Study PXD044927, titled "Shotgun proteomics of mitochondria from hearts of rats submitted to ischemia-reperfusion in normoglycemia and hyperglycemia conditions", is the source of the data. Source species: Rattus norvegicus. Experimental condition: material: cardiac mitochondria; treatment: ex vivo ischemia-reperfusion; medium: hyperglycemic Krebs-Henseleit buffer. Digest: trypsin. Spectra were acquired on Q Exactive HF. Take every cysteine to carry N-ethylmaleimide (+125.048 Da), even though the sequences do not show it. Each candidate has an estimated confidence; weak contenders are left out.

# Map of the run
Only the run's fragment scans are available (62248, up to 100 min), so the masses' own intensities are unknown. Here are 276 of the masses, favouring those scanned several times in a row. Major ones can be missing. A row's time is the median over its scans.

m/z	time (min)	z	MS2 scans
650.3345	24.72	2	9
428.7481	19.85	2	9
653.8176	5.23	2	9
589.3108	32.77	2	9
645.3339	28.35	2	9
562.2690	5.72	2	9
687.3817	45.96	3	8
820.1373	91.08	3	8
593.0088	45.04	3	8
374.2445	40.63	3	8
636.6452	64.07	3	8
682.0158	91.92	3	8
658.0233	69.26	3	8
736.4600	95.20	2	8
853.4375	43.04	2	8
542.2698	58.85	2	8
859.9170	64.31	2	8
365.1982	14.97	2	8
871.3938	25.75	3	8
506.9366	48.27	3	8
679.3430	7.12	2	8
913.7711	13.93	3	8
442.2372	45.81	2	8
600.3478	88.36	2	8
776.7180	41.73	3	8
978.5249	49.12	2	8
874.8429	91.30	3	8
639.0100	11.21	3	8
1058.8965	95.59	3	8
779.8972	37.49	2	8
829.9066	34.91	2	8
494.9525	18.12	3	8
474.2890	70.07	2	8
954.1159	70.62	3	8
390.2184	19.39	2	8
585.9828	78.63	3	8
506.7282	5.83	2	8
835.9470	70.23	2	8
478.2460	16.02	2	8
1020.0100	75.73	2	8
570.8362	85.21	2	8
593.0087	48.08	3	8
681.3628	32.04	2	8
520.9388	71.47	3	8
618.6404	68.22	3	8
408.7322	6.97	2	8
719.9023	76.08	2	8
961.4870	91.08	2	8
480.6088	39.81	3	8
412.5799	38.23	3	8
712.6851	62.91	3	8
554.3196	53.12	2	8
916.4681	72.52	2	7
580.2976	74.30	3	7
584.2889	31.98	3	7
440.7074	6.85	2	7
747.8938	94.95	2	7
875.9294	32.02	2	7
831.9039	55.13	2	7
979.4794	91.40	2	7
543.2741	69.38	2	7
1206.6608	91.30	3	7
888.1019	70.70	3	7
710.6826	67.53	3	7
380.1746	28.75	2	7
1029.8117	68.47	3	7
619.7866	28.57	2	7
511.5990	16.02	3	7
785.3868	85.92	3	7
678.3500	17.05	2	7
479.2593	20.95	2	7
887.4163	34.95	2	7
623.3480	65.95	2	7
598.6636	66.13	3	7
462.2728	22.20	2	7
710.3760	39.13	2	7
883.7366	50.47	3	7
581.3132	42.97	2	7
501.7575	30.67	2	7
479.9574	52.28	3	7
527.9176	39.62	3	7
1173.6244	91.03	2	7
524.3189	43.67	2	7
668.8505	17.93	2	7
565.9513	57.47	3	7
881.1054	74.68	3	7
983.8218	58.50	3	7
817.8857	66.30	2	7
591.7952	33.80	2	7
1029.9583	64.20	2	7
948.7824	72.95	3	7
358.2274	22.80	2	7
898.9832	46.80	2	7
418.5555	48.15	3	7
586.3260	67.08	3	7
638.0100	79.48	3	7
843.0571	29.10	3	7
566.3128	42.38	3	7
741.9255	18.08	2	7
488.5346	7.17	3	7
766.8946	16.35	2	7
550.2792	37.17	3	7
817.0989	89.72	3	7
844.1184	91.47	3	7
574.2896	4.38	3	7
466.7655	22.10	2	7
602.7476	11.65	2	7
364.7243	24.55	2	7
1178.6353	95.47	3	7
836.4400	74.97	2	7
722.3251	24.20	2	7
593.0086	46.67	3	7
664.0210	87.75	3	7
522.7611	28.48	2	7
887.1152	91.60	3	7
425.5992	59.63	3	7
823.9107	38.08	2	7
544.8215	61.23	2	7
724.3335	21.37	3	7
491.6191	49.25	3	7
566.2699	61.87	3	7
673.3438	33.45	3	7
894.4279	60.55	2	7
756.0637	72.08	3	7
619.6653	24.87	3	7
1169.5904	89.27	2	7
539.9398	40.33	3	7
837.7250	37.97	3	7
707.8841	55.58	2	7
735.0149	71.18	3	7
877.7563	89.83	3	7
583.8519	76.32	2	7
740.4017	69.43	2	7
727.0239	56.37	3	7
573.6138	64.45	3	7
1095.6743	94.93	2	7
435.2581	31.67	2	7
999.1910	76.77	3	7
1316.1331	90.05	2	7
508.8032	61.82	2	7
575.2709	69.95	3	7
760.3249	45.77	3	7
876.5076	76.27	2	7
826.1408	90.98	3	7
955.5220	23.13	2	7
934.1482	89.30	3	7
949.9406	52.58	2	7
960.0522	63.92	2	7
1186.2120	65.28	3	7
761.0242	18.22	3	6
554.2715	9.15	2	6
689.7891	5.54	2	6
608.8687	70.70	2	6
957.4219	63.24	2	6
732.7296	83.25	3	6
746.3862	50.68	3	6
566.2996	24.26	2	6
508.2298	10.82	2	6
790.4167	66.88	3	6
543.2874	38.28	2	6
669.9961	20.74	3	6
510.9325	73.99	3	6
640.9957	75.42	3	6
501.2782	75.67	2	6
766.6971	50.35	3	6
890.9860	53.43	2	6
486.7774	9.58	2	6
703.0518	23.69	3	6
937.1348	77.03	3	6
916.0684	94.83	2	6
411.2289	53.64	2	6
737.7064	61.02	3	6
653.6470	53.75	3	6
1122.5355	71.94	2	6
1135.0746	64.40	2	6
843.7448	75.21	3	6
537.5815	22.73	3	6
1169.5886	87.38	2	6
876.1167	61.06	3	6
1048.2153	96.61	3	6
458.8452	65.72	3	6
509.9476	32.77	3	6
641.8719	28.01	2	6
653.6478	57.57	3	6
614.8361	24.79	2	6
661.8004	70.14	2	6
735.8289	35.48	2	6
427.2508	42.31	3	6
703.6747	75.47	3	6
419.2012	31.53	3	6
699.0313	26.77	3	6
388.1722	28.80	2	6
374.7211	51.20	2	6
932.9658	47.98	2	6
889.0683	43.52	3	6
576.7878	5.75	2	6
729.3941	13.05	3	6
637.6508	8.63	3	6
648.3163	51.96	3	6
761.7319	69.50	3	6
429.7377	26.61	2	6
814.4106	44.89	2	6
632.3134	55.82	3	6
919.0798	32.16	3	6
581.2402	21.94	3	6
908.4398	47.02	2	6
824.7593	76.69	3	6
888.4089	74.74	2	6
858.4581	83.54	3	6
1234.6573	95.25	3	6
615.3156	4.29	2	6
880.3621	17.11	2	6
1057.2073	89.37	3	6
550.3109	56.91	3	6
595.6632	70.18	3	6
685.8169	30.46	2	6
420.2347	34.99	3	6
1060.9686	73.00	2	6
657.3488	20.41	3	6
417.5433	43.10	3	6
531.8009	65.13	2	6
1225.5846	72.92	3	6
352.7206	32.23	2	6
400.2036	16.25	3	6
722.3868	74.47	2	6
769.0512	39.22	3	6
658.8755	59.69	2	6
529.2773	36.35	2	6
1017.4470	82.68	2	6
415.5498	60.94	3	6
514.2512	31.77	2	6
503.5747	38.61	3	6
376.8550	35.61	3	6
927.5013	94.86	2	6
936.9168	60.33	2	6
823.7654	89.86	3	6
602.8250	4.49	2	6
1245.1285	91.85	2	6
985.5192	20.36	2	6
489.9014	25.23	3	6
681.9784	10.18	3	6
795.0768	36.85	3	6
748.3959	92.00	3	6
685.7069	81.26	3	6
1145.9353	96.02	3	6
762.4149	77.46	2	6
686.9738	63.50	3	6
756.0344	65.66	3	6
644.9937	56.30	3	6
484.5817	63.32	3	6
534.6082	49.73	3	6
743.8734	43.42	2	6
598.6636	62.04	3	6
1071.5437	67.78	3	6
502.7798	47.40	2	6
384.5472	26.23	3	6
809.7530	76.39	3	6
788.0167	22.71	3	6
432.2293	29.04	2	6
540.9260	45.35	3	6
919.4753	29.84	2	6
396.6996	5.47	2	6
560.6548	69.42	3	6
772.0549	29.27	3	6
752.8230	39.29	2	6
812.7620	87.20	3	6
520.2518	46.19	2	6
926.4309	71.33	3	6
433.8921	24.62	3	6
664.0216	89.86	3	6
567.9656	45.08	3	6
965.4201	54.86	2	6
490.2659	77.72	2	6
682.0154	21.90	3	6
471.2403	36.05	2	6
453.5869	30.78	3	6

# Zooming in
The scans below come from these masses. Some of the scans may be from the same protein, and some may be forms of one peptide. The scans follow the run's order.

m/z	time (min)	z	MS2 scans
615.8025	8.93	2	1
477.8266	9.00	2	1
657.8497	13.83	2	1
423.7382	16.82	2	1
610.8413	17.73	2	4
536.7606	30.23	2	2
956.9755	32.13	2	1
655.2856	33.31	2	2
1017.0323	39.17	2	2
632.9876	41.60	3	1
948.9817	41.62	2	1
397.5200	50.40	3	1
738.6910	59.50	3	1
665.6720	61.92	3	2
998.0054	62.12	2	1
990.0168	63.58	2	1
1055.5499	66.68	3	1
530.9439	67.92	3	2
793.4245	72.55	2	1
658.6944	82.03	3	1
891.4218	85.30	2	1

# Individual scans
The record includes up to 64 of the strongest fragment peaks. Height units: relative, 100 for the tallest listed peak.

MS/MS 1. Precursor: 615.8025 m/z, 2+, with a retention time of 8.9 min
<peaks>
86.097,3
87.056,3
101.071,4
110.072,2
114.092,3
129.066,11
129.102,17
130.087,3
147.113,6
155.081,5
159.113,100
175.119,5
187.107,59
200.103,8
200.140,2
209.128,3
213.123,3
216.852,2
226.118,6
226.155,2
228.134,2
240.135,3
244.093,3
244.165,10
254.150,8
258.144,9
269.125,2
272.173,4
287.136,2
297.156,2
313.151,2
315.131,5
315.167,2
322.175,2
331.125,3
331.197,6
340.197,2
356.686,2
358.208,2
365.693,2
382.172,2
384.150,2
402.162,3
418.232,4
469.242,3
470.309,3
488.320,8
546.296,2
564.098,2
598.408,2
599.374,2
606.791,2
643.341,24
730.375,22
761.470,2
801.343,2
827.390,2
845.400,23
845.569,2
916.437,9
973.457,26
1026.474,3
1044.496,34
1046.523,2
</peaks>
Fragment matches: {"y1 +K": 147.11, "y2 +P": 244.17, "y3 +S": 331.20, "y4 +S": 418.23, "y5 +Q": 546.30, "y6 +P": 643.34, "y6²⁺": 322.18, "y7 +S": 730.38, "y7²⁺": 365.69, "y8 +D": 845.40, "y9 +A": 916.44, "y10 +G": 973.46, "y11 +A": 1044.50, "b2 +SV": 187.11, "b3 +A": 258.14, "b4 +G": 315.17, "y1-H2O": 129.10, "y1-NH3": 130.09, "y2-H2O": 226.16, "y7-H2O²⁺": 356.69, "y8-H2O": 827.39, "y11-H2O": 1026.47, "b3-H2O": 240.14, "b4-H2O": 297.16, "a2": 159.11, "p-H2O²⁺": 606.79, "int. AG": 129.07, "int. AGA": 200.10, "int. PQ": 226.12, "int. VAG": 228.13, "int. GAD": 244.09, "int. SPQ": 313.15, "int. AGAD": 315.13, "int. GADS": 331.13, "Imm-Q": 101.07}
Candidate sequences:
* SVAGADSPQSSPK (0.99)

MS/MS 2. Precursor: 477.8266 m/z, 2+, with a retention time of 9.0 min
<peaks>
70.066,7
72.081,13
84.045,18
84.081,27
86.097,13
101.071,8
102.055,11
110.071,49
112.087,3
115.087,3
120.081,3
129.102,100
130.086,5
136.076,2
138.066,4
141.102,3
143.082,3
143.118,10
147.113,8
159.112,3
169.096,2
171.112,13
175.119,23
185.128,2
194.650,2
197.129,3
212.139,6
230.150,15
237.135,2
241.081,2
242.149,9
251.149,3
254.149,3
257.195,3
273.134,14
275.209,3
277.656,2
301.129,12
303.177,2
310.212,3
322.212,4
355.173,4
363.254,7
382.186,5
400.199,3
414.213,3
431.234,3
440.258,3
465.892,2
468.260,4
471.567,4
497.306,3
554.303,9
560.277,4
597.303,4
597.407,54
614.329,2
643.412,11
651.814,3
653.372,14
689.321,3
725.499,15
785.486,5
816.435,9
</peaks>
Fragment matches: {"y1 +R": 175.12, "y5": 597.41, "y6 +K": 725.50, "y6²⁺": 363.25, "b2 +TK": 230.15, "b2-H2O": 212.14, "int. PVL": 310.21, "Imm-P": 70.07, "Imm-V": 72.08, "Imm-K-NH3": 84.08, "Imm-L/I": 86.10, "Imm-R-NH3": 112.09}
Candidate sequences:
* TKKPVLIR (0.80)
* none of these (0.20)
Likely co-fragmented peptide: QSRLEQEEQQR/3 at m/z 477.57, with y2 303.18, y3 431.23, y4 560.28, b5 614.33, y5 689.32

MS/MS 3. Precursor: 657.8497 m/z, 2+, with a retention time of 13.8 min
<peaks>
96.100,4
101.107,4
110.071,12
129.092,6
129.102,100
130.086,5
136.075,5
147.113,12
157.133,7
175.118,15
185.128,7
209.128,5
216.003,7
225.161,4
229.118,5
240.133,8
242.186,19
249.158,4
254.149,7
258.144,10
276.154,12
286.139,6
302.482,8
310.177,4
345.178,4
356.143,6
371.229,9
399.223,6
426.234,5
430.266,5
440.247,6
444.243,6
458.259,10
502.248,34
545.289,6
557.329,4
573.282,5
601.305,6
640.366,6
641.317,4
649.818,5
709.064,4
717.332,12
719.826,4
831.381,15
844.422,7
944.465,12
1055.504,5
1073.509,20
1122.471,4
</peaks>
Fragment matches: {"y1 +K": 147.11, "y2 +E": 276.15, "y4 +PE": 502.25, "y5 +A": 573.28, "y7 +GS": 717.33, "y8 +N": 831.38, "y9 +L": 944.47, "y10 +E": 1073.51, "y11²⁺ +K": 601.31, "b2 +LK": 242.19, "b3 +E": 371.23, "y1-H2O": 129.10, "y1-NH3": 130.09, "y2-H2O": 258.14, "y10-H2O": 1055.50, "b2-NH3": 225.16, "int. PEE": 356.14, "Imm-K": 101.11}
Candidate sequences:
* LKELNGSAPEEK (0.99)

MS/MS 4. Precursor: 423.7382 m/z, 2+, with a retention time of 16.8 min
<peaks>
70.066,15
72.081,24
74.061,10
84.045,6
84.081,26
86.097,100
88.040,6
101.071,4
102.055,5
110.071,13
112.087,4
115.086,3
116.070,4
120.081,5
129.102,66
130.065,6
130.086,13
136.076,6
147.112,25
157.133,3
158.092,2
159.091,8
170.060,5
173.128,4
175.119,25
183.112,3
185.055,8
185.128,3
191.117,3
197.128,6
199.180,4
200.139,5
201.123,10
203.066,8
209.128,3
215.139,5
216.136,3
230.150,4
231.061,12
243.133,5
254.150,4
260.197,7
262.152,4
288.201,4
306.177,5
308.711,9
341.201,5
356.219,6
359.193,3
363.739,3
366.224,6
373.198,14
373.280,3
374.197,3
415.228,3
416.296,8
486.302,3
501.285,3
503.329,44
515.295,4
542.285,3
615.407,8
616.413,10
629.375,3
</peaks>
Fragment matches: {"y1 +R": 175.12, "y2 +L": 288.20, "y3 +K": 416.30, "y4 +S": 503.33, "y5 +I": 616.41, "y5²⁺": 308.71, "y6²⁺ +D": 366.22, "b2 +DD": 231.06, "y1-NH3": 158.09, "y4-NH3": 486.30, "a1": 88.04, "a2": 203.07, "p-NH3²⁺": 415.23, "Imm-K-NH3": 84.08, "Imm-L/I": 86.10, "Imm-R-NH3": 112.09}
Candidate sequences:
* DDISKLR (0.95)

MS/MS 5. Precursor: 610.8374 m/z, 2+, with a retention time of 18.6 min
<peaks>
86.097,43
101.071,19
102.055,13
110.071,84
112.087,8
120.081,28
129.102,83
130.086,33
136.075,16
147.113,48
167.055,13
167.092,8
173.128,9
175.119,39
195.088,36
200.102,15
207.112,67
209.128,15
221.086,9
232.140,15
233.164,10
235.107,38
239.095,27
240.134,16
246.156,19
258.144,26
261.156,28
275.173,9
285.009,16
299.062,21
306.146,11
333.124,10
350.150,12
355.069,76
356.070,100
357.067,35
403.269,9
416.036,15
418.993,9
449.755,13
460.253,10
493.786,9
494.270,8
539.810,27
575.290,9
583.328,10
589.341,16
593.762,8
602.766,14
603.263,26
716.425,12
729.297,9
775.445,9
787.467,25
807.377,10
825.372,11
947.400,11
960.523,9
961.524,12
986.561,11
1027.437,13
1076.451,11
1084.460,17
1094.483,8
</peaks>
Fragment matches: {"y1 +K": 147.11, "y2 +Q": 275.17, "y3 +K": 403.27, "y6 +AIE": 716.43, "y7 +A": 787.47, "y9 +AQ": 986.56, "y9²⁺": 493.79, "b2 +SF": 235.11, "b3 +A": 306.15, "y1-H2O": 129.10, "y1-NH3": 130.09, "y2-NH3": 258.14, "y8-NH3²⁺": 449.76, "a2": 207.11, "Imm-L/I": 86.10, "Imm-Q": 101.07, "Imm-E": 102.06, "Imm-F": 120.08}
Candidate sequences:
* SFAQAAIEKQK (0.99)

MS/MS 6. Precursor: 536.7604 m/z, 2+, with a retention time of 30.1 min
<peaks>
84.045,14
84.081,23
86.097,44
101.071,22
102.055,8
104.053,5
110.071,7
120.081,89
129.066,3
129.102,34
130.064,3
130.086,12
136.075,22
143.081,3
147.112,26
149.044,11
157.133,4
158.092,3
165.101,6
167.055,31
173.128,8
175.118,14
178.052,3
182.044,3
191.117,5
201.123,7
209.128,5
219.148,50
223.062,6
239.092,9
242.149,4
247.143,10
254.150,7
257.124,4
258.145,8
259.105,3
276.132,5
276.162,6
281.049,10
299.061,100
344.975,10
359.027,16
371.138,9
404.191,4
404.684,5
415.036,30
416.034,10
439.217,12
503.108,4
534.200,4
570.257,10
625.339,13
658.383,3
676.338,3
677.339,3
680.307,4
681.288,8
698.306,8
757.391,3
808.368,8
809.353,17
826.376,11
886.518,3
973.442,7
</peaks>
Fragment matches: {"y1 +K": 147.11, "y3 +YE": 439.22, "y4 +M": 570.26, "y6 +QQ": 826.38, "y7 +F": 973.44, "b2 +VF": 247.14, "y1-H2O": 129.10, "y1-NH3": 130.09, "y2-H2O": 258.15, "y5-H2O": 680.31, "y5-NH3": 681.29, "y6-H2O": 808.37, "y6-NH3": 809.35, "y6-H2O²⁺": 404.68, "a2": 219.15, "int. FQQ": 404.19, "Imm-E-H2O": 84.05, "Imm-K-NH3": 84.08, "Imm-Q": 101.07, "Imm-E": 102.06, "Imm-M": 104.05, "Imm-F": 120.08, "Imm-Y": 136.08}
Candidate sequences:
* VFQQMYEK (0.99)

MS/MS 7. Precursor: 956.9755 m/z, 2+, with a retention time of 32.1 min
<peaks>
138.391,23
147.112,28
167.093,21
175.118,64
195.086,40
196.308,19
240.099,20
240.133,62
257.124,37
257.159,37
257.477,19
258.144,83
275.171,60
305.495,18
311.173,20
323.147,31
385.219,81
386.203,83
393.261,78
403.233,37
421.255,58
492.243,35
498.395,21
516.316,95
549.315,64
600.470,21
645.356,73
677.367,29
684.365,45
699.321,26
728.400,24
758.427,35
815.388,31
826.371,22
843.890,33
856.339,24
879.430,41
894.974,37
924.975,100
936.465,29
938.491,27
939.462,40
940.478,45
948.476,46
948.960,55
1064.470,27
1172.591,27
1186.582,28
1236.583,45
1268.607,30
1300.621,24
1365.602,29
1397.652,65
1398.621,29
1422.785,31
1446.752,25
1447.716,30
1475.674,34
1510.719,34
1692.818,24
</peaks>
Fragment matches: {"y1 +K": 147.11, "y2 +Q": 275.17, "y3 +Q": 403.23, "y4 +I": 516.32, "y5 +E": 645.36, "y10": 1236.58, "y13²⁺ +HQQ": 815.39, "y14²⁺ +G": 843.89, "b4": 421.26, "b5 +Q": 549.32, "b6 +Q": 677.37, "b8 +SD": 879.43, "b11 +M[+15.9949]EL": 1268.61, "b12 +E": 1397.65, "b12²⁺": 699.32, "b13 +I": 1510.72, "y2-H2O": 257.16, "y2-NH3": 258.14, "y3-H2O": 385.22, "y3-NH3": 386.20, "y12-NH3": 1475.67, "a4": 393.26, "p-CH4SO²⁺": 924.98, "int. GH-CO": 167.09, "int. GH": 195.09, "int. QQ": 257.12, "int. GHQ": 323.15}
Candidate sequences:
* LLGHQQSDM[+15.9949]ELEIQQK (0.99)

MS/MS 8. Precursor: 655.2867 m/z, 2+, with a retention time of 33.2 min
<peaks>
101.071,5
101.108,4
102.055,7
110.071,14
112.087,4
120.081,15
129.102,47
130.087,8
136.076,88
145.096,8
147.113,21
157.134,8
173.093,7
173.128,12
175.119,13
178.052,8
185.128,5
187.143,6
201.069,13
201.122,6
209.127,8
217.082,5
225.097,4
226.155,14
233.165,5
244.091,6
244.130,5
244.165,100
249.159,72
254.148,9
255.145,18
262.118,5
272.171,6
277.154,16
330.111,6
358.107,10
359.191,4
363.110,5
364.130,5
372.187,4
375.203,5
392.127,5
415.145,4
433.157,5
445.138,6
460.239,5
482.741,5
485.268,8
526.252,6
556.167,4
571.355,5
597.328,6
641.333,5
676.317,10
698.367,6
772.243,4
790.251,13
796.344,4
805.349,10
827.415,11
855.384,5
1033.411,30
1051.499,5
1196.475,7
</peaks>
Fragment matches: {"y1 +K": 147.11, "y2 +P": 244.17, "y3 +D": 359.19, "y4 +T": 460.24, "y6 +SE": 676.32, "y7 +E": 805.35, "y8 +C": 1033.41, "y9 +Y": 1196.48, "b2 +LY": 277.15, "y1-H2O": 129.10, "y1-NH3": 130.09, "y2-H2O": 226.16, "a2": 249.16, "int. ES": 217.08, "int. CE-CO": 330.11, "int. CE": 358.11, "int. YC-CO": 364.13, "int. YC": 392.13, "int. SETD": 433.16, "int. CES": 445.14, "Imm-K": 101.11, "Imm-E": 102.06, "Imm-Y": 136.08}
Candidate sequences:
* LYCESETDPK (0.99)

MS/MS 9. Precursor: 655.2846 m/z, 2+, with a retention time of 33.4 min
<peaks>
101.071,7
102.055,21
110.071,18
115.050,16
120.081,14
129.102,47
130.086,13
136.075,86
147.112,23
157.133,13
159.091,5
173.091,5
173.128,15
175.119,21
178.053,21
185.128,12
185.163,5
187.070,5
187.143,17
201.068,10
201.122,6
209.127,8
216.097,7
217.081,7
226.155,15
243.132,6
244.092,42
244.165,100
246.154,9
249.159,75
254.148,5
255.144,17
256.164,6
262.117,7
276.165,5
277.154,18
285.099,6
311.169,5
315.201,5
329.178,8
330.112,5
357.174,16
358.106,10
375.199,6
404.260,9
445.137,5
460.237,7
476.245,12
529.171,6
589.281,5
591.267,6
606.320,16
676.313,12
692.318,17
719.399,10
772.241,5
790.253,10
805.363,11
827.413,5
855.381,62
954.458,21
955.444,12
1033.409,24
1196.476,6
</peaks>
Same precursor as scan 8 and at about the same time. Shared peaks include scan 8's b2, y1, y2, y4, y6, y7, y8 and y9.
Fragment matches: {"y1 +K": 147.11, "y2 +P": 244.17, "y4 +TD": 460.24, "y5 +E": 589.28, "y6 +S": 676.31, "y7 +E": 805.36, "y8 +C": 1033.41, "y9 +Y": 1196.48, "b2 +LY": 277.15, "y1-H2O": 129.10, "y1-NH3": 130.09, "y2-H2O": 226.16, "a2": 249.16, "int. CES": 445.14, "Imm-E": 102.06, "Imm-Y": 136.08}
Candidate sequences:
* LYCESETDPK (0.99)

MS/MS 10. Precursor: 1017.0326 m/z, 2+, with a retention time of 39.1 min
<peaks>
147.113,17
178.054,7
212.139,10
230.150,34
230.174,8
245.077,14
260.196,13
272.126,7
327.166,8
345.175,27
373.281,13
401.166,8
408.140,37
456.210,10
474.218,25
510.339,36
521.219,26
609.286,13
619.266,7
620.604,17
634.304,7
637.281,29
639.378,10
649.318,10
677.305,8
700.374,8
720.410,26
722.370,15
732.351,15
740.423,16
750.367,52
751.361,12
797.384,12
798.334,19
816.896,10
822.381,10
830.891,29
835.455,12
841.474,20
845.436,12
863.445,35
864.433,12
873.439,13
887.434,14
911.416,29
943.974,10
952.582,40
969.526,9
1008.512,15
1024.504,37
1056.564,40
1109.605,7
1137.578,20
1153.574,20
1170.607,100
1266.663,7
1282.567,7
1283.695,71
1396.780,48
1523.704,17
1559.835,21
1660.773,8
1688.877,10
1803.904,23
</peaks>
Fragment matches: {"y1 +K": 147.11, "y2 +I": 260.20, "y3 +I": 373.28, "y4 +H": 510.34, "y5 +E": 639.38, "y6 +T": 740.42, "y7 +T": 841.47, "y8 +Q": 969.53, "y9 +S": 1056.56, "y10 +N": 1170.61, "y11 +I": 1283.70, "y12 +L": 1396.78, "y13 +Y": 1559.84, "y14 +E": 1688.88, "y15 +D": 1803.90, "b2 +TK": 230.15, "b3 +D": 345.18, "b4 +E": 474.22, "b5 +Y": 637.28, "b6 +L": 750.37, "b7 +I": 863.45, "b13": 1523.70, "b14 +H": 1660.77, "b14²⁺": 830.89, "b15²⁺ +I": 887.43, "b16²⁺ +I": 943.97, "y10-NH3": 1153.57, "y11-NH3": 1266.66, "b2-H2O": 212.14, "b3-H2O": 327.17, "b4-H2O": 456.21, "b5-H2O": 619.27, "b6-H2O": 732.35, "b7-H2O": 845.44, "b14-NH3²⁺": 822.38, "a5": 609.29, "a6": 722.37, "a7": 835.46, "p-NH3²⁺": 1008.51, "int. DE": 245.08, "int. DEY": 408.14, "int. DEYL": 521.22}
Candidate sequences:
* TKDEYLINSQTTEHIIK (0.99)

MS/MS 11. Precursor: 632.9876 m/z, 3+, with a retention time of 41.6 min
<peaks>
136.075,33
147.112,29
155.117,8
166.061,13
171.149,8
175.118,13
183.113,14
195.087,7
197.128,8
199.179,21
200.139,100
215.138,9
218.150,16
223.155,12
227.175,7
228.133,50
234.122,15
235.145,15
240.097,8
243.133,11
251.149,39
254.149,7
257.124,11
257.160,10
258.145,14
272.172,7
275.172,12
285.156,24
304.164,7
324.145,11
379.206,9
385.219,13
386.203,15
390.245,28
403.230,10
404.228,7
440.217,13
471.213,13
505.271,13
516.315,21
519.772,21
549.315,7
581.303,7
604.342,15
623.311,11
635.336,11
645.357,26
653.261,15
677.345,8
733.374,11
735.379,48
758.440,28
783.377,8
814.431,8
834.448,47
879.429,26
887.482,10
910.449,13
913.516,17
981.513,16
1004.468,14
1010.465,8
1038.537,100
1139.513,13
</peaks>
Compared with scan 7, the neutral mass is about 16.00 Da lighter. The peaks in common include scan 7's b5, b8, y1, y2, y3, y4 and y5.
Fragment matches: {"y1 +K": 147.11, "y2 +Q": 275.17, "y3 +Q": 403.23, "y4 +I": 516.32, "y5 +E": 645.36, "y6 +L": 758.44, "y7 +E": 887.48, "b2 +LL": 227.18, "b5 +GHQ": 549.32, "b8 +QSD": 879.43, "b8²⁺": 440.22, "b9 +M": 1010.47, "b10 +E": 1139.51, "y2-H2O": 257.16, "y2-NH3": 258.15, "y3-H2O": 385.22, "y3-NH3": 386.20, "a2": 199.18}
Candidate sequences:
* LLGHQQSDMELEIQQK (0.99)

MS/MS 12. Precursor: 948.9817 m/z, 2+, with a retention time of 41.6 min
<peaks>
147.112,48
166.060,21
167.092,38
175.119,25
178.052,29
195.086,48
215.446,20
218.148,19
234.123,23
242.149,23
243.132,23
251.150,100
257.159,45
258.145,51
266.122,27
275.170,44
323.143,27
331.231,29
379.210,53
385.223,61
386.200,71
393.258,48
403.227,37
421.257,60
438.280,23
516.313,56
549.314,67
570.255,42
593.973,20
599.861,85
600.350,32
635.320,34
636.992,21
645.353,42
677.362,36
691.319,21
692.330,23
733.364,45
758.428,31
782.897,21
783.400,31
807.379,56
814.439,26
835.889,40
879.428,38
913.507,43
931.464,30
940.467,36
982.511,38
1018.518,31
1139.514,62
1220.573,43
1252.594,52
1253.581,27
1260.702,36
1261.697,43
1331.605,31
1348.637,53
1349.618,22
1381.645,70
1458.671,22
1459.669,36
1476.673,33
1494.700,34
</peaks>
Same neutral mass as scan 11, at another charge and at about the same time. Recurring here: scan 11's b8, b10, y1, y2, y3, y4, y5 and y6.
Fragment matches: {"y1 +K": 147.11, "y2 +Q": 275.17, "y3 +Q": 403.23, "y4 +I": 516.31, "y5 +E": 645.35, "y6 +L": 758.43, "y8 +ME": 1018.52, "y10 +SD": 1220.57, "y11 +Q": 1348.64, "y12 +Q": 1476.67, "y13²⁺ +H": 807.38, "y14²⁺ +G": 835.89, "b4": 421.26, "b5 +Q": 549.31, "b6 +Q": 677.36, "b8 +SD": 879.43, "b10 +ME": 1139.51, "b10²⁺": 570.26, "b11 +L": 1252.59, "b12 +E": 1381.65, "b12²⁺": 691.32, "b13 +I": 1494.70, "y2-H2O": 257.16, "y2-NH3": 258.15, "y3-NH3": 386.20, "y11-NH3": 1331.61, "y12-H2O": 1458.67, "y12-NH3": 1459.67, "a4": 393.26, "p-NH3²⁺": 940.47, "int. GH-CO": 167.09, "int. GH": 195.09, "int. IQ": 242.15, "int. EL": 243.13, "int. HQ": 266.12, "int. GHQ": 323.14}
Candidate sequences:
* LLGHQQSDMELEIQQK (0.99)

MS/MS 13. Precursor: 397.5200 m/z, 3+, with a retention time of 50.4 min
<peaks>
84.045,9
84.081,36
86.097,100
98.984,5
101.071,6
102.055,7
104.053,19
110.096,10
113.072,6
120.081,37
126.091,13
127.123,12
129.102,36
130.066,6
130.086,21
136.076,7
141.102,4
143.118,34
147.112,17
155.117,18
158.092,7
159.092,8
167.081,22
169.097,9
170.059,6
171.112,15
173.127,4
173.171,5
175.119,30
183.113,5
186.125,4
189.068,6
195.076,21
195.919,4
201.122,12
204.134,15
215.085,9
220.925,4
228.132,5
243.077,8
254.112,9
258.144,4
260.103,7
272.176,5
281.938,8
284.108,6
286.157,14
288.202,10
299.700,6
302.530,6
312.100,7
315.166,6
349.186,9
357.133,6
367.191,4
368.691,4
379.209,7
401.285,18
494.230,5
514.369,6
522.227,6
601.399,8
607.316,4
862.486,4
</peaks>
Fragment matches: none made
Candidate sequences: no confident match

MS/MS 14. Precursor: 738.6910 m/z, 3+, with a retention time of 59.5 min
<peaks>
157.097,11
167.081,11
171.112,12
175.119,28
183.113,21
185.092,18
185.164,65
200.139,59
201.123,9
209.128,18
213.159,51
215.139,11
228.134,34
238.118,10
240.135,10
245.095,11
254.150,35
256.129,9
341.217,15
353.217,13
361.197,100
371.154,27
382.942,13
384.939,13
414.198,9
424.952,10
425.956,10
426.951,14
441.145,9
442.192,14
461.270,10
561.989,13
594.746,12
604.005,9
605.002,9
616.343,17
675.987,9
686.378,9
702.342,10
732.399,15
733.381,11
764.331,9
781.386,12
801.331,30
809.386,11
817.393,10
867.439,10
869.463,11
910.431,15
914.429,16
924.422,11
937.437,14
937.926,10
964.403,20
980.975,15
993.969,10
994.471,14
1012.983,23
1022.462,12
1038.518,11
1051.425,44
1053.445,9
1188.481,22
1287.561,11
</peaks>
Fragment matches: {"y1 +R": 175.12, "y2 +W": 361.20, "y5 +PCD": 801.33, "y6 +Y": 964.40, "y7 +S": 1051.43, "y8 +H": 1188.48, "y8²⁺": 594.75, "y9 +V": 1287.56, "y14²⁺": 937.44, "y15²⁺ +L": 993.97, "b2 +NL": 228.13, "b3 +L": 341.22, "a2": 200.14, "int. PCD": 441.15, "y15²⁺ 13C": 994.47}
Candidate sequences:
* NLLKEESIVHSYPCDWR (0.99)

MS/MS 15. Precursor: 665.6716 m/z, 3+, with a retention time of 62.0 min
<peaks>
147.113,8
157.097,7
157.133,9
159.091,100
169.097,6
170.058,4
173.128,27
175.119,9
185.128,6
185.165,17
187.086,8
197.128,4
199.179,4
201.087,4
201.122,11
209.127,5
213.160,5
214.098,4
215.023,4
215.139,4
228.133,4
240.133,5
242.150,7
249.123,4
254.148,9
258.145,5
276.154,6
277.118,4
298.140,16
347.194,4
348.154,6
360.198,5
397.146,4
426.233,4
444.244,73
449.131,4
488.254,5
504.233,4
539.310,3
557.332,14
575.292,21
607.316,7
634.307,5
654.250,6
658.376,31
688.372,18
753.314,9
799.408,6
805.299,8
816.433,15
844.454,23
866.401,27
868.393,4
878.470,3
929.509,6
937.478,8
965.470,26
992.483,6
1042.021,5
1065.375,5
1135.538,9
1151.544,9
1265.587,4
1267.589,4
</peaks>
Fragment matches: {"y1 +K": 147.11, "y2 +E": 276.15, "y3 +A": 347.19, "y4 +P": 444.24, "y5 +L": 557.33, "y6 +T": 658.38, "y7 +W": 844.45, "b2 +LV": 213.16, "b5 +EQH": 607.32, "b8 +GSD": 866.40, "b9 +V": 965.47, "b10 +W": 1151.54, "y2-H2O": 258.15, "y4-H2O": 426.23, "a2": 185.17, "a9": 937.48, "int. PA": 169.10, "int. TL-H2O": 197.13, "int. AE": 201.09, "int. TL": 215.14, "int. PAE": 298.14, "int. HGSD": 397.15, "Imm-W": 159.09}
Candidate sequences:
* LVEQHGSDVWWTLPAEK (0.99)

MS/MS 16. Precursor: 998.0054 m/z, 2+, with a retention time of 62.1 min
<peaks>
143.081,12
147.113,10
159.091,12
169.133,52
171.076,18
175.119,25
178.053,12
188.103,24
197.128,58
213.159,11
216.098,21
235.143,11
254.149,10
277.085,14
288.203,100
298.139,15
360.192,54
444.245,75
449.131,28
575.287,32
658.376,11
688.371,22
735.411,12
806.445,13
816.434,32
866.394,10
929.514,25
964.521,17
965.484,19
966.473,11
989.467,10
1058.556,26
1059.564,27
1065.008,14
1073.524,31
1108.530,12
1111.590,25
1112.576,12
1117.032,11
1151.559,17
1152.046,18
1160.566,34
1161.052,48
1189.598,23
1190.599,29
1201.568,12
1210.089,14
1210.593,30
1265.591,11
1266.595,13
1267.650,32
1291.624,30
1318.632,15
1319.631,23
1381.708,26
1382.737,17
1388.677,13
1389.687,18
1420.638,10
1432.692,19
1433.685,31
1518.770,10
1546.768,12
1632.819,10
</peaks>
The same neutral mass as scan 15, at another charge and at about the same time. Recurring here: that scan's b2, b8, b9, b10, y1, y4 and y6.
Fragment matches: {"y1 +K": 147.11, "y4 +PAE": 444.25, "y6 +TL": 658.38, "y12": 1388.68, "b2 +LV": 213.16, "b8": 866.39, "b9 +V": 965.48, "b10 +W": 1151.56, "y9-H2O": 1111.59, "y9-NH3": 1112.58, "b11-H2O": 1319.63, "b12-H2O": 1420.64, "Imm-W": 159.09, "y12 13C": 1389.69}
Candidate sequences:
* LVEQHGSDVWWTLPAEK (0.99)
Likely co-fragmented peptide: M[+15.9949]EGDLNEMEIQLSQANR/2 at m/z 997.45, with y1 175.12, b2 277.09, b4 449.13, y5 575.29, y6 688.37, y7 816.43, y8 929.51, y9 1058.56, y10 1189.60, y12 1432.69

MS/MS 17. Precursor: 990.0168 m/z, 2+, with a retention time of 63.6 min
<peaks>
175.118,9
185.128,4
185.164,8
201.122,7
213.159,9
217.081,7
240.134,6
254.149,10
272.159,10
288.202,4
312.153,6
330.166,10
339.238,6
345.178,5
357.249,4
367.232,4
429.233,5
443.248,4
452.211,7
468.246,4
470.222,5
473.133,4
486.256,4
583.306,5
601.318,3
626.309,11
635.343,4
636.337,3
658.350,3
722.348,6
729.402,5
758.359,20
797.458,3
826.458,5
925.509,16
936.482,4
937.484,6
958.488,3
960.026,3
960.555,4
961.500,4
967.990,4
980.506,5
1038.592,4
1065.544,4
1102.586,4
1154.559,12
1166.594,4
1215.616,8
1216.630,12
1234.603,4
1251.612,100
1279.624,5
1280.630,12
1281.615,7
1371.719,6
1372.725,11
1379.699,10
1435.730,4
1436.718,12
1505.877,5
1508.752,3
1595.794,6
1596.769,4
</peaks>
Fragment matches: {"y1 +R": 175.12, "y2 +I": 288.20, "y6": 722.35, "y8 +TL": 936.48, "y10²⁺ +TQ": 583.31, "y11 +N[+0.9840]": 1280.63, "y12 +V": 1379.70, "y13 +G": 1436.72, "b2 +VL": 213.16, "b4 +SE": 429.23, "y6-CH4SO": 658.35, "a2": 185.16, "p-H2O²⁺": 980.51, "y8 13C": 937.48}
Candidate sequences:
* VLSELGVN[+0.9840]TQTLSAM[+15.9949]EIR as its M+1 isotope (0.65)
* VLSELGVNTQ[+0.9840]TLSAM[+15.9949]EIR as its M+1 isotope (0.20)
* none of these (0.15)

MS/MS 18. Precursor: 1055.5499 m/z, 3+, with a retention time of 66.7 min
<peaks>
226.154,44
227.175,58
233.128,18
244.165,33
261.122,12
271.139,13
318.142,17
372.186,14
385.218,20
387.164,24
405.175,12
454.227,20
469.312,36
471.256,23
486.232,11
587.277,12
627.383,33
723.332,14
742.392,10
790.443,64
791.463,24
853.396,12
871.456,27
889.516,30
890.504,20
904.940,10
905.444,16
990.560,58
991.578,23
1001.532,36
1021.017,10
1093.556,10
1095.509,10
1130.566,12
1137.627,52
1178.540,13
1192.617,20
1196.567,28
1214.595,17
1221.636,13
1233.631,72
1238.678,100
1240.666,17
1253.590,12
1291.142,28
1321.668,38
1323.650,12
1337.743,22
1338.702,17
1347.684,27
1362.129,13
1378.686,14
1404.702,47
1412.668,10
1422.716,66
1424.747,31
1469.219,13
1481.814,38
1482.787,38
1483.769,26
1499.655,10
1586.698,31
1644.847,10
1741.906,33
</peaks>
Fragment matches: {"y9": 1001.53, "y10 +E": 1130.57, "y13 +HSK": 1482.79, "y23²⁺": 1233.63, "y24²⁺ +D": 1291.14, "y25²⁺ +I": 1347.68, "b4": 372.19, "b5 +V": 471.26, "b12": 1238.68, "y11-H2O": 1240.67, "y25-H2O²⁺": 1338.70, "b5-NH3": 454.23, "b12-NH3": 1221.64, "b15-NH3": 1422.72, "int. GNV": 271.14, "int. PYG": 318.14, "int. PPYGA": 486.23}
Candidate sequences:
* SLGNVIDPDTIISGGKDHSKEPPYGADILR (0.90)
Likely co-fragmented peptide: ILLDQGQTHSVETPYGSVTFTVYGTPKPK/3 at m/z 1055.21, with b2 227.18, y2 244.17, y4 469.31, y6 627.38, y7 790.44, y8 889.52, y9 990.56, b10 1093.56, y10 1137.63, b12 1321.67, y12 1337.74, y15 1644.85, y16 1741.91

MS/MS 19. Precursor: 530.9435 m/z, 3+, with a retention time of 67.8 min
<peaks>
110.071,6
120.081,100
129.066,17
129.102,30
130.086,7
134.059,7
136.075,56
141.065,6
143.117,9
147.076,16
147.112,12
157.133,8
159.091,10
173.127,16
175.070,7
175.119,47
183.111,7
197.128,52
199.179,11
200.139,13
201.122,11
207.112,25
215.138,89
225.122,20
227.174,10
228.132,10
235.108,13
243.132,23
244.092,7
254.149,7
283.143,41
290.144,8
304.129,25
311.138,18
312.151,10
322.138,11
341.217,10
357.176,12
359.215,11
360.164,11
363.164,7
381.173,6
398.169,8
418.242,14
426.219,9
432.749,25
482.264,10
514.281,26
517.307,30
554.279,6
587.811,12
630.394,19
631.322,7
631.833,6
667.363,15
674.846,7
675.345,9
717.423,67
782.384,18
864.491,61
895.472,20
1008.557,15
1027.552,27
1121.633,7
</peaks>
Fragment matches: {"y1 +R": 175.12, "y2 +D": 290.14, "y3 +K": 418.24, "y4 +V": 517.31, "y5 +I": 630.39, "y6 +S": 717.42, "y6²⁺": 359.22, "y7 +F": 864.49, "y7²⁺": 432.75, "y8 +Y": 1027.55, "y8²⁺": 514.28, "y9²⁺ +F": 587.81, "y10²⁺ +S": 631.32, "y11²⁺ +S": 674.85, "b2 +EL": 243.13, "b2-H2O": 225.12, "b3-H2O": 312.15, "a2": 215.14, "int. SS-CO": 147.08, "int. LS-CO": 173.13, "int. SS": 175.07, "int. LS-H2O": 183.11, "int. LS": 201.12, "int. SF-CO": 207.11, "int. SF": 235.11, "int. FY-CO": 283.14, "int. SSF-H2O": 304.13, "int. FY": 311.14, "int. SSF": 322.14, "int. SFY": 398.17, "Imm-F": 120.08, "Imm-Y": 136.08, "y11²⁺ 13C": 675.35}
Candidate sequences:
* ELSSFYFSIVKDR (0.99)
Likely co-fragmented peptide: LENLLLLDLQHNR/3 at m/z 530.97, with b3 357.18, y3 426.22, y4 554.28, y5 667.36, y6 782.38, y7 895.47, y8 1008.56, y9 1121.63

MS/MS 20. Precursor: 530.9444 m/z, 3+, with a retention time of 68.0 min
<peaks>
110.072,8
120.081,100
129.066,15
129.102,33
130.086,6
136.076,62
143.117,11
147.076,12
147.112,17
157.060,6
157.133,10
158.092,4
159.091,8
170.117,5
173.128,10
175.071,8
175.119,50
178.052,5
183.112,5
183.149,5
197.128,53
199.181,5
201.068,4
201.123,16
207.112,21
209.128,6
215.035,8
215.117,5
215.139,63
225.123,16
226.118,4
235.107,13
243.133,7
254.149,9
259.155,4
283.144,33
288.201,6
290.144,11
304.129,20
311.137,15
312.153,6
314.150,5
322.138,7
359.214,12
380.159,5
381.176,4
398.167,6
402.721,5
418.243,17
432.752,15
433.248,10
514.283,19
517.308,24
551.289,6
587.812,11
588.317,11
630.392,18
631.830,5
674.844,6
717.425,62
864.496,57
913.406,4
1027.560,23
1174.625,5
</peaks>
Same precursor as scan 19 and at about the same time. Shared peaks include that scan's y6, y6²⁺, y7, y7²⁺, y8, y8²⁺, y9²⁺ and y11²⁺.
Fragment matches: {"y1 +R": 175.12, "y2 +D": 290.14, "y3 +K": 418.24, "y4 +V": 517.31, "y4²⁺": 259.16, "y5 +I": 630.39, "y6 +S": 717.43, "y6²⁺": 359.21, "y7 +F": 864.50, "y7²⁺": 432.75, "y8 +Y": 1027.56, "y8²⁺": 514.28, "y9 +F": 1174.63, "y9²⁺": 587.81, "y11²⁺ +SS": 674.84, "b2 +EL": 243.13, "y1-NH3": 158.09, "b2-H2O": 225.12, "b3-H2O": 312.15, "a2": 215.14, "int. SS-CO": 147.08, "int. SS-H2O": 157.06, "int. LS-CO": 173.13, "int. SS": 175.07, "int. LS-H2O": 183.11, "int. LS": 201.12, "int. SF-CO": 207.11, "int. SF": 235.11, "int. FY-CO": 283.14, "int. SSF-H2O": 304.13, "int. FY": 311.14, "int. SSF": 322.14, "int. SFY-H2O": 380.16, "int. SFY": 398.17, "Imm-F": 120.08, "Imm-Y": 136.08, "y9²⁺ 13C": 588.32}
Candidate sequences:
* ELSSFYFSIVKDR (0.99)

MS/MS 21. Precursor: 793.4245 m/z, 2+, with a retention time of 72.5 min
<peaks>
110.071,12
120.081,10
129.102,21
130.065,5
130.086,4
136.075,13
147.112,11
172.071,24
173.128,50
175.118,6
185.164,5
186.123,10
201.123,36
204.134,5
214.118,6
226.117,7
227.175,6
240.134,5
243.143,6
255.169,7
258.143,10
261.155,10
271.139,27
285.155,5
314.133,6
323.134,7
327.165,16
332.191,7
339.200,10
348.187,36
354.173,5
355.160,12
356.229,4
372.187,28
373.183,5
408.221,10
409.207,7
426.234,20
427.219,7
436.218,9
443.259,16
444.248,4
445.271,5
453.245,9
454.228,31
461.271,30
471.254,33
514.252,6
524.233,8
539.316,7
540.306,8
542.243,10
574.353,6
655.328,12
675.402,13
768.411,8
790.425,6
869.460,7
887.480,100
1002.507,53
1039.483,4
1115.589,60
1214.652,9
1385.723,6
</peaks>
Fragment matches: {"y1 +K": 147.11, "y2 +G": 204.13, "y3 +G": 261.16, "y4 +S": 348.19, "y5 +I": 461.27, "y6 +I": 574.35, "y7 +T": 675.40, "y8 +D": 790.43, "y9 +P": 887.48, "y9²⁺": 444.25, "y10 +D": 1002.51, "y11 +I": 1115.59, "y12 +V": 1214.65, "y14 +GN": 1385.72, "b2 +SL": 201.12, "b3 +G": 258.14, "b4 +N": 372.19, "b5 +V": 471.25, "y1-H2O": 129.10, "y1-NH3": 130.09, "y2-H2O": 186.12, "y3-H2O": 243.14, "y5-H2O": 443.26, "b3-H2O": 240.13, "b4-H2O": 354.17, "b4-NH3": 355.16, "b5-H2O": 453.25, "b5-NH3": 454.23, "a2": 173.13, "int. GN": 172.07, "int. NV": 214.12, "int. II": 227.18, "int. GNV": 271.14, "int. LGN": 285.16, "int. PDT": 314.13, "int. PDTI": 427.22}
Candidate sequences:
* SLGNVIDPDTIISGGK (0.99)

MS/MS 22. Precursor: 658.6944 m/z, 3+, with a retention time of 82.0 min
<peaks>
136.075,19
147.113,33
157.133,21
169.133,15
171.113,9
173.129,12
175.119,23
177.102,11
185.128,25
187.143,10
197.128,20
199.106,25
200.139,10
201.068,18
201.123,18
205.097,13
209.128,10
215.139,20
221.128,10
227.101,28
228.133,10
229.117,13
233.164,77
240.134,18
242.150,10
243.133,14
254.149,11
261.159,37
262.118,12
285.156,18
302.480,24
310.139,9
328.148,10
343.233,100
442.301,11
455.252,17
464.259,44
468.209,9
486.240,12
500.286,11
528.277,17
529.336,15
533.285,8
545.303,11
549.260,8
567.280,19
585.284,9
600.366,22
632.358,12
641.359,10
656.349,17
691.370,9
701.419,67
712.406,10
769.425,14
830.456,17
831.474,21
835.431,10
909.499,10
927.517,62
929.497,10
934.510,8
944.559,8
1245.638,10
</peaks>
Fragment matches: {"y1 +K": 147.11, "y3 +PV": 343.23, "y4 +V": 442.30, "y5 +S": 529.34, "y6 +A": 600.37, "y7 +T": 701.42, "y8 +E": 830.46, "y9 +P": 927.52, "y9²⁺": 464.26, "y12 +GFN": 1245.64, "b2 +FL": 261.16, "b5 +LGN": 545.30, "y9-H2O": 909.50, "y9-H2O²⁺": 455.25, "b5-NH3": 528.28, "b6-NH3": 641.36, "b7-NH3": 712.41, "b8-NH3": 769.43, "a2": 233.16, "int. LA-CO": 157.13, "int. VP-CO": 169.13, "int. LG": 171.11, "int. GF-CO": 177.10, "int. LA": 185.13, "int. VP": 197.13, "int. PE-CO": 199.11, "int. NL-CO": 200.14, "int. GF": 205.10, "int. PE": 227.10, "int. NL": 228.13, "int. LAG": 242.15, "int. FN": 262.12, "int. LGN": 285.16, "int. PET-H2O": 310.14, "int. PET": 328.15, "int. PETASV": 585.28}
Candidate sequences:
* FLLGNLAGFNPETASVPVK (0.99)

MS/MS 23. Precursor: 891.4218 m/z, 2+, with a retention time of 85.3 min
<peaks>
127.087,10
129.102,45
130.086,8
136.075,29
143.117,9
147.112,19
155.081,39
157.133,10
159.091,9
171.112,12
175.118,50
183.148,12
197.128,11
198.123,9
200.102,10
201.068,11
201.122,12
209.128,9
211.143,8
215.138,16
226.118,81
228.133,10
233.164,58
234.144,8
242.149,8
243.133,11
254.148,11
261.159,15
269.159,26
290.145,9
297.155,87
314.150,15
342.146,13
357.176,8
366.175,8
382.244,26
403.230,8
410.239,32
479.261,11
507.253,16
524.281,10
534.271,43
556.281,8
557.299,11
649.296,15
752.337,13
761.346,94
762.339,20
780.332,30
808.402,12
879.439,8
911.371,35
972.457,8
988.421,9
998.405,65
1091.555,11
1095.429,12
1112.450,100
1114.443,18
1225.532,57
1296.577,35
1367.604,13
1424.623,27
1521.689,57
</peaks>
Fragment matches: {"y1 +R": 175.12, "y2 +D": 290.15, "y3 +L": 403.23, "y4 +M": 534.27, "y5 +D": 649.30, "y6 +M": 780.33, "y7 +M": 911.37, "y8 +S": 998.41, "y9 +N": 1112.45, "y10 +L": 1225.53, "y11 +A": 1296.58, "y12 +A": 1367.60, "y13 +G": 1424.62, "y14 +P": 1521.69, "y14²⁺": 761.35, "b2 +FI": 261.16, "b6": 557.30, "y9-NH3": 1095.43, "y14-H2O²⁺": 752.34, "a2": 233.16, "int. PG-CO": 127.09, "int. PG": 155.08, "int. IP-CO": 183.15, "int. GAA": 200.10, "int. IP": 211.14, "int. PGA": 226.12, "int. LN": 228.13, "int. PGAA": 297.16, "int. PGAAL": 410.24, "int. PGAALN": 524.28}
Candidate sequences:
* FIPGAALNSMMDMLDR (0.99)

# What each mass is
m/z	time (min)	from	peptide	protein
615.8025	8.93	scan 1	SVAGADSPQSSPK	Iars2
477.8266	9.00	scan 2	TKKPVLIR (uncertain)	Iars2, if the peptide is right
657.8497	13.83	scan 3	LKELNGSAPEEK	Plaa
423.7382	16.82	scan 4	DDISKLR	Iars2
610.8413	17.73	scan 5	SFAQAAIEKQK	Iars2
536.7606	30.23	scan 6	VFQQMYEK	Iars2
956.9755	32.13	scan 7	LLGHQQSDM[+15.9949]ELEIQQK	Iars2
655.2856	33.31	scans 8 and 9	LYCESETDPK	Iars2
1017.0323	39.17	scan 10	TKDEYLINSQTTEHIIK	Iars2
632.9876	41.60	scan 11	LLGHQQSDMELEIQQK	Iars2
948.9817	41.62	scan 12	LLGHQQSDMELEIQQK	Iars2
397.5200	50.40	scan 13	unknown	-
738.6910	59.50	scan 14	NLLKEESIVHSYPCDWR	Iars2
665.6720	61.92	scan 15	LVEQHGSDVWWTLPAEK	Iars2
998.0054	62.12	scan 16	LVEQHGSDVWWTLPAEK	Iars2
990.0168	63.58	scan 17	VLSELGVN[+0.9840]TQTLSAM[+15.9949]EIR as its M+1 isotope (uncertain)	Iars2
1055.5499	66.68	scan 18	SLGNVIDPDTIISGGKDHSKEPPYGADILR	Iars2
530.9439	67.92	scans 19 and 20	ELSSFYFSIVKDR	Iars2
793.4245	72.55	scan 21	SLGNVIDPDTIISGGK	Iars2
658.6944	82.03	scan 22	FLLGNLAGFNPETASVPVK	Iars2
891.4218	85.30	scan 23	FIPGAALNSMMDMLDR	Iars2

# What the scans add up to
- Scans 1, 4, 5, 6, 7, 8, 9, 10, 11, 12, 14, 15, 16, 17, 18, 19, 20, 21, 22 and 23: 15 peptides of Isoleucine--tRNA ligase, mitochondrial (Iars2, A0A0G2K261). These scans cover residues 44-56, 75-90, 164-181, 186-196, 226-233, 452-468, 501-516, 539-572, 668-697, 721-727, 732-750 and 793-815 of its 986 residues. Scan 2 may belong here too.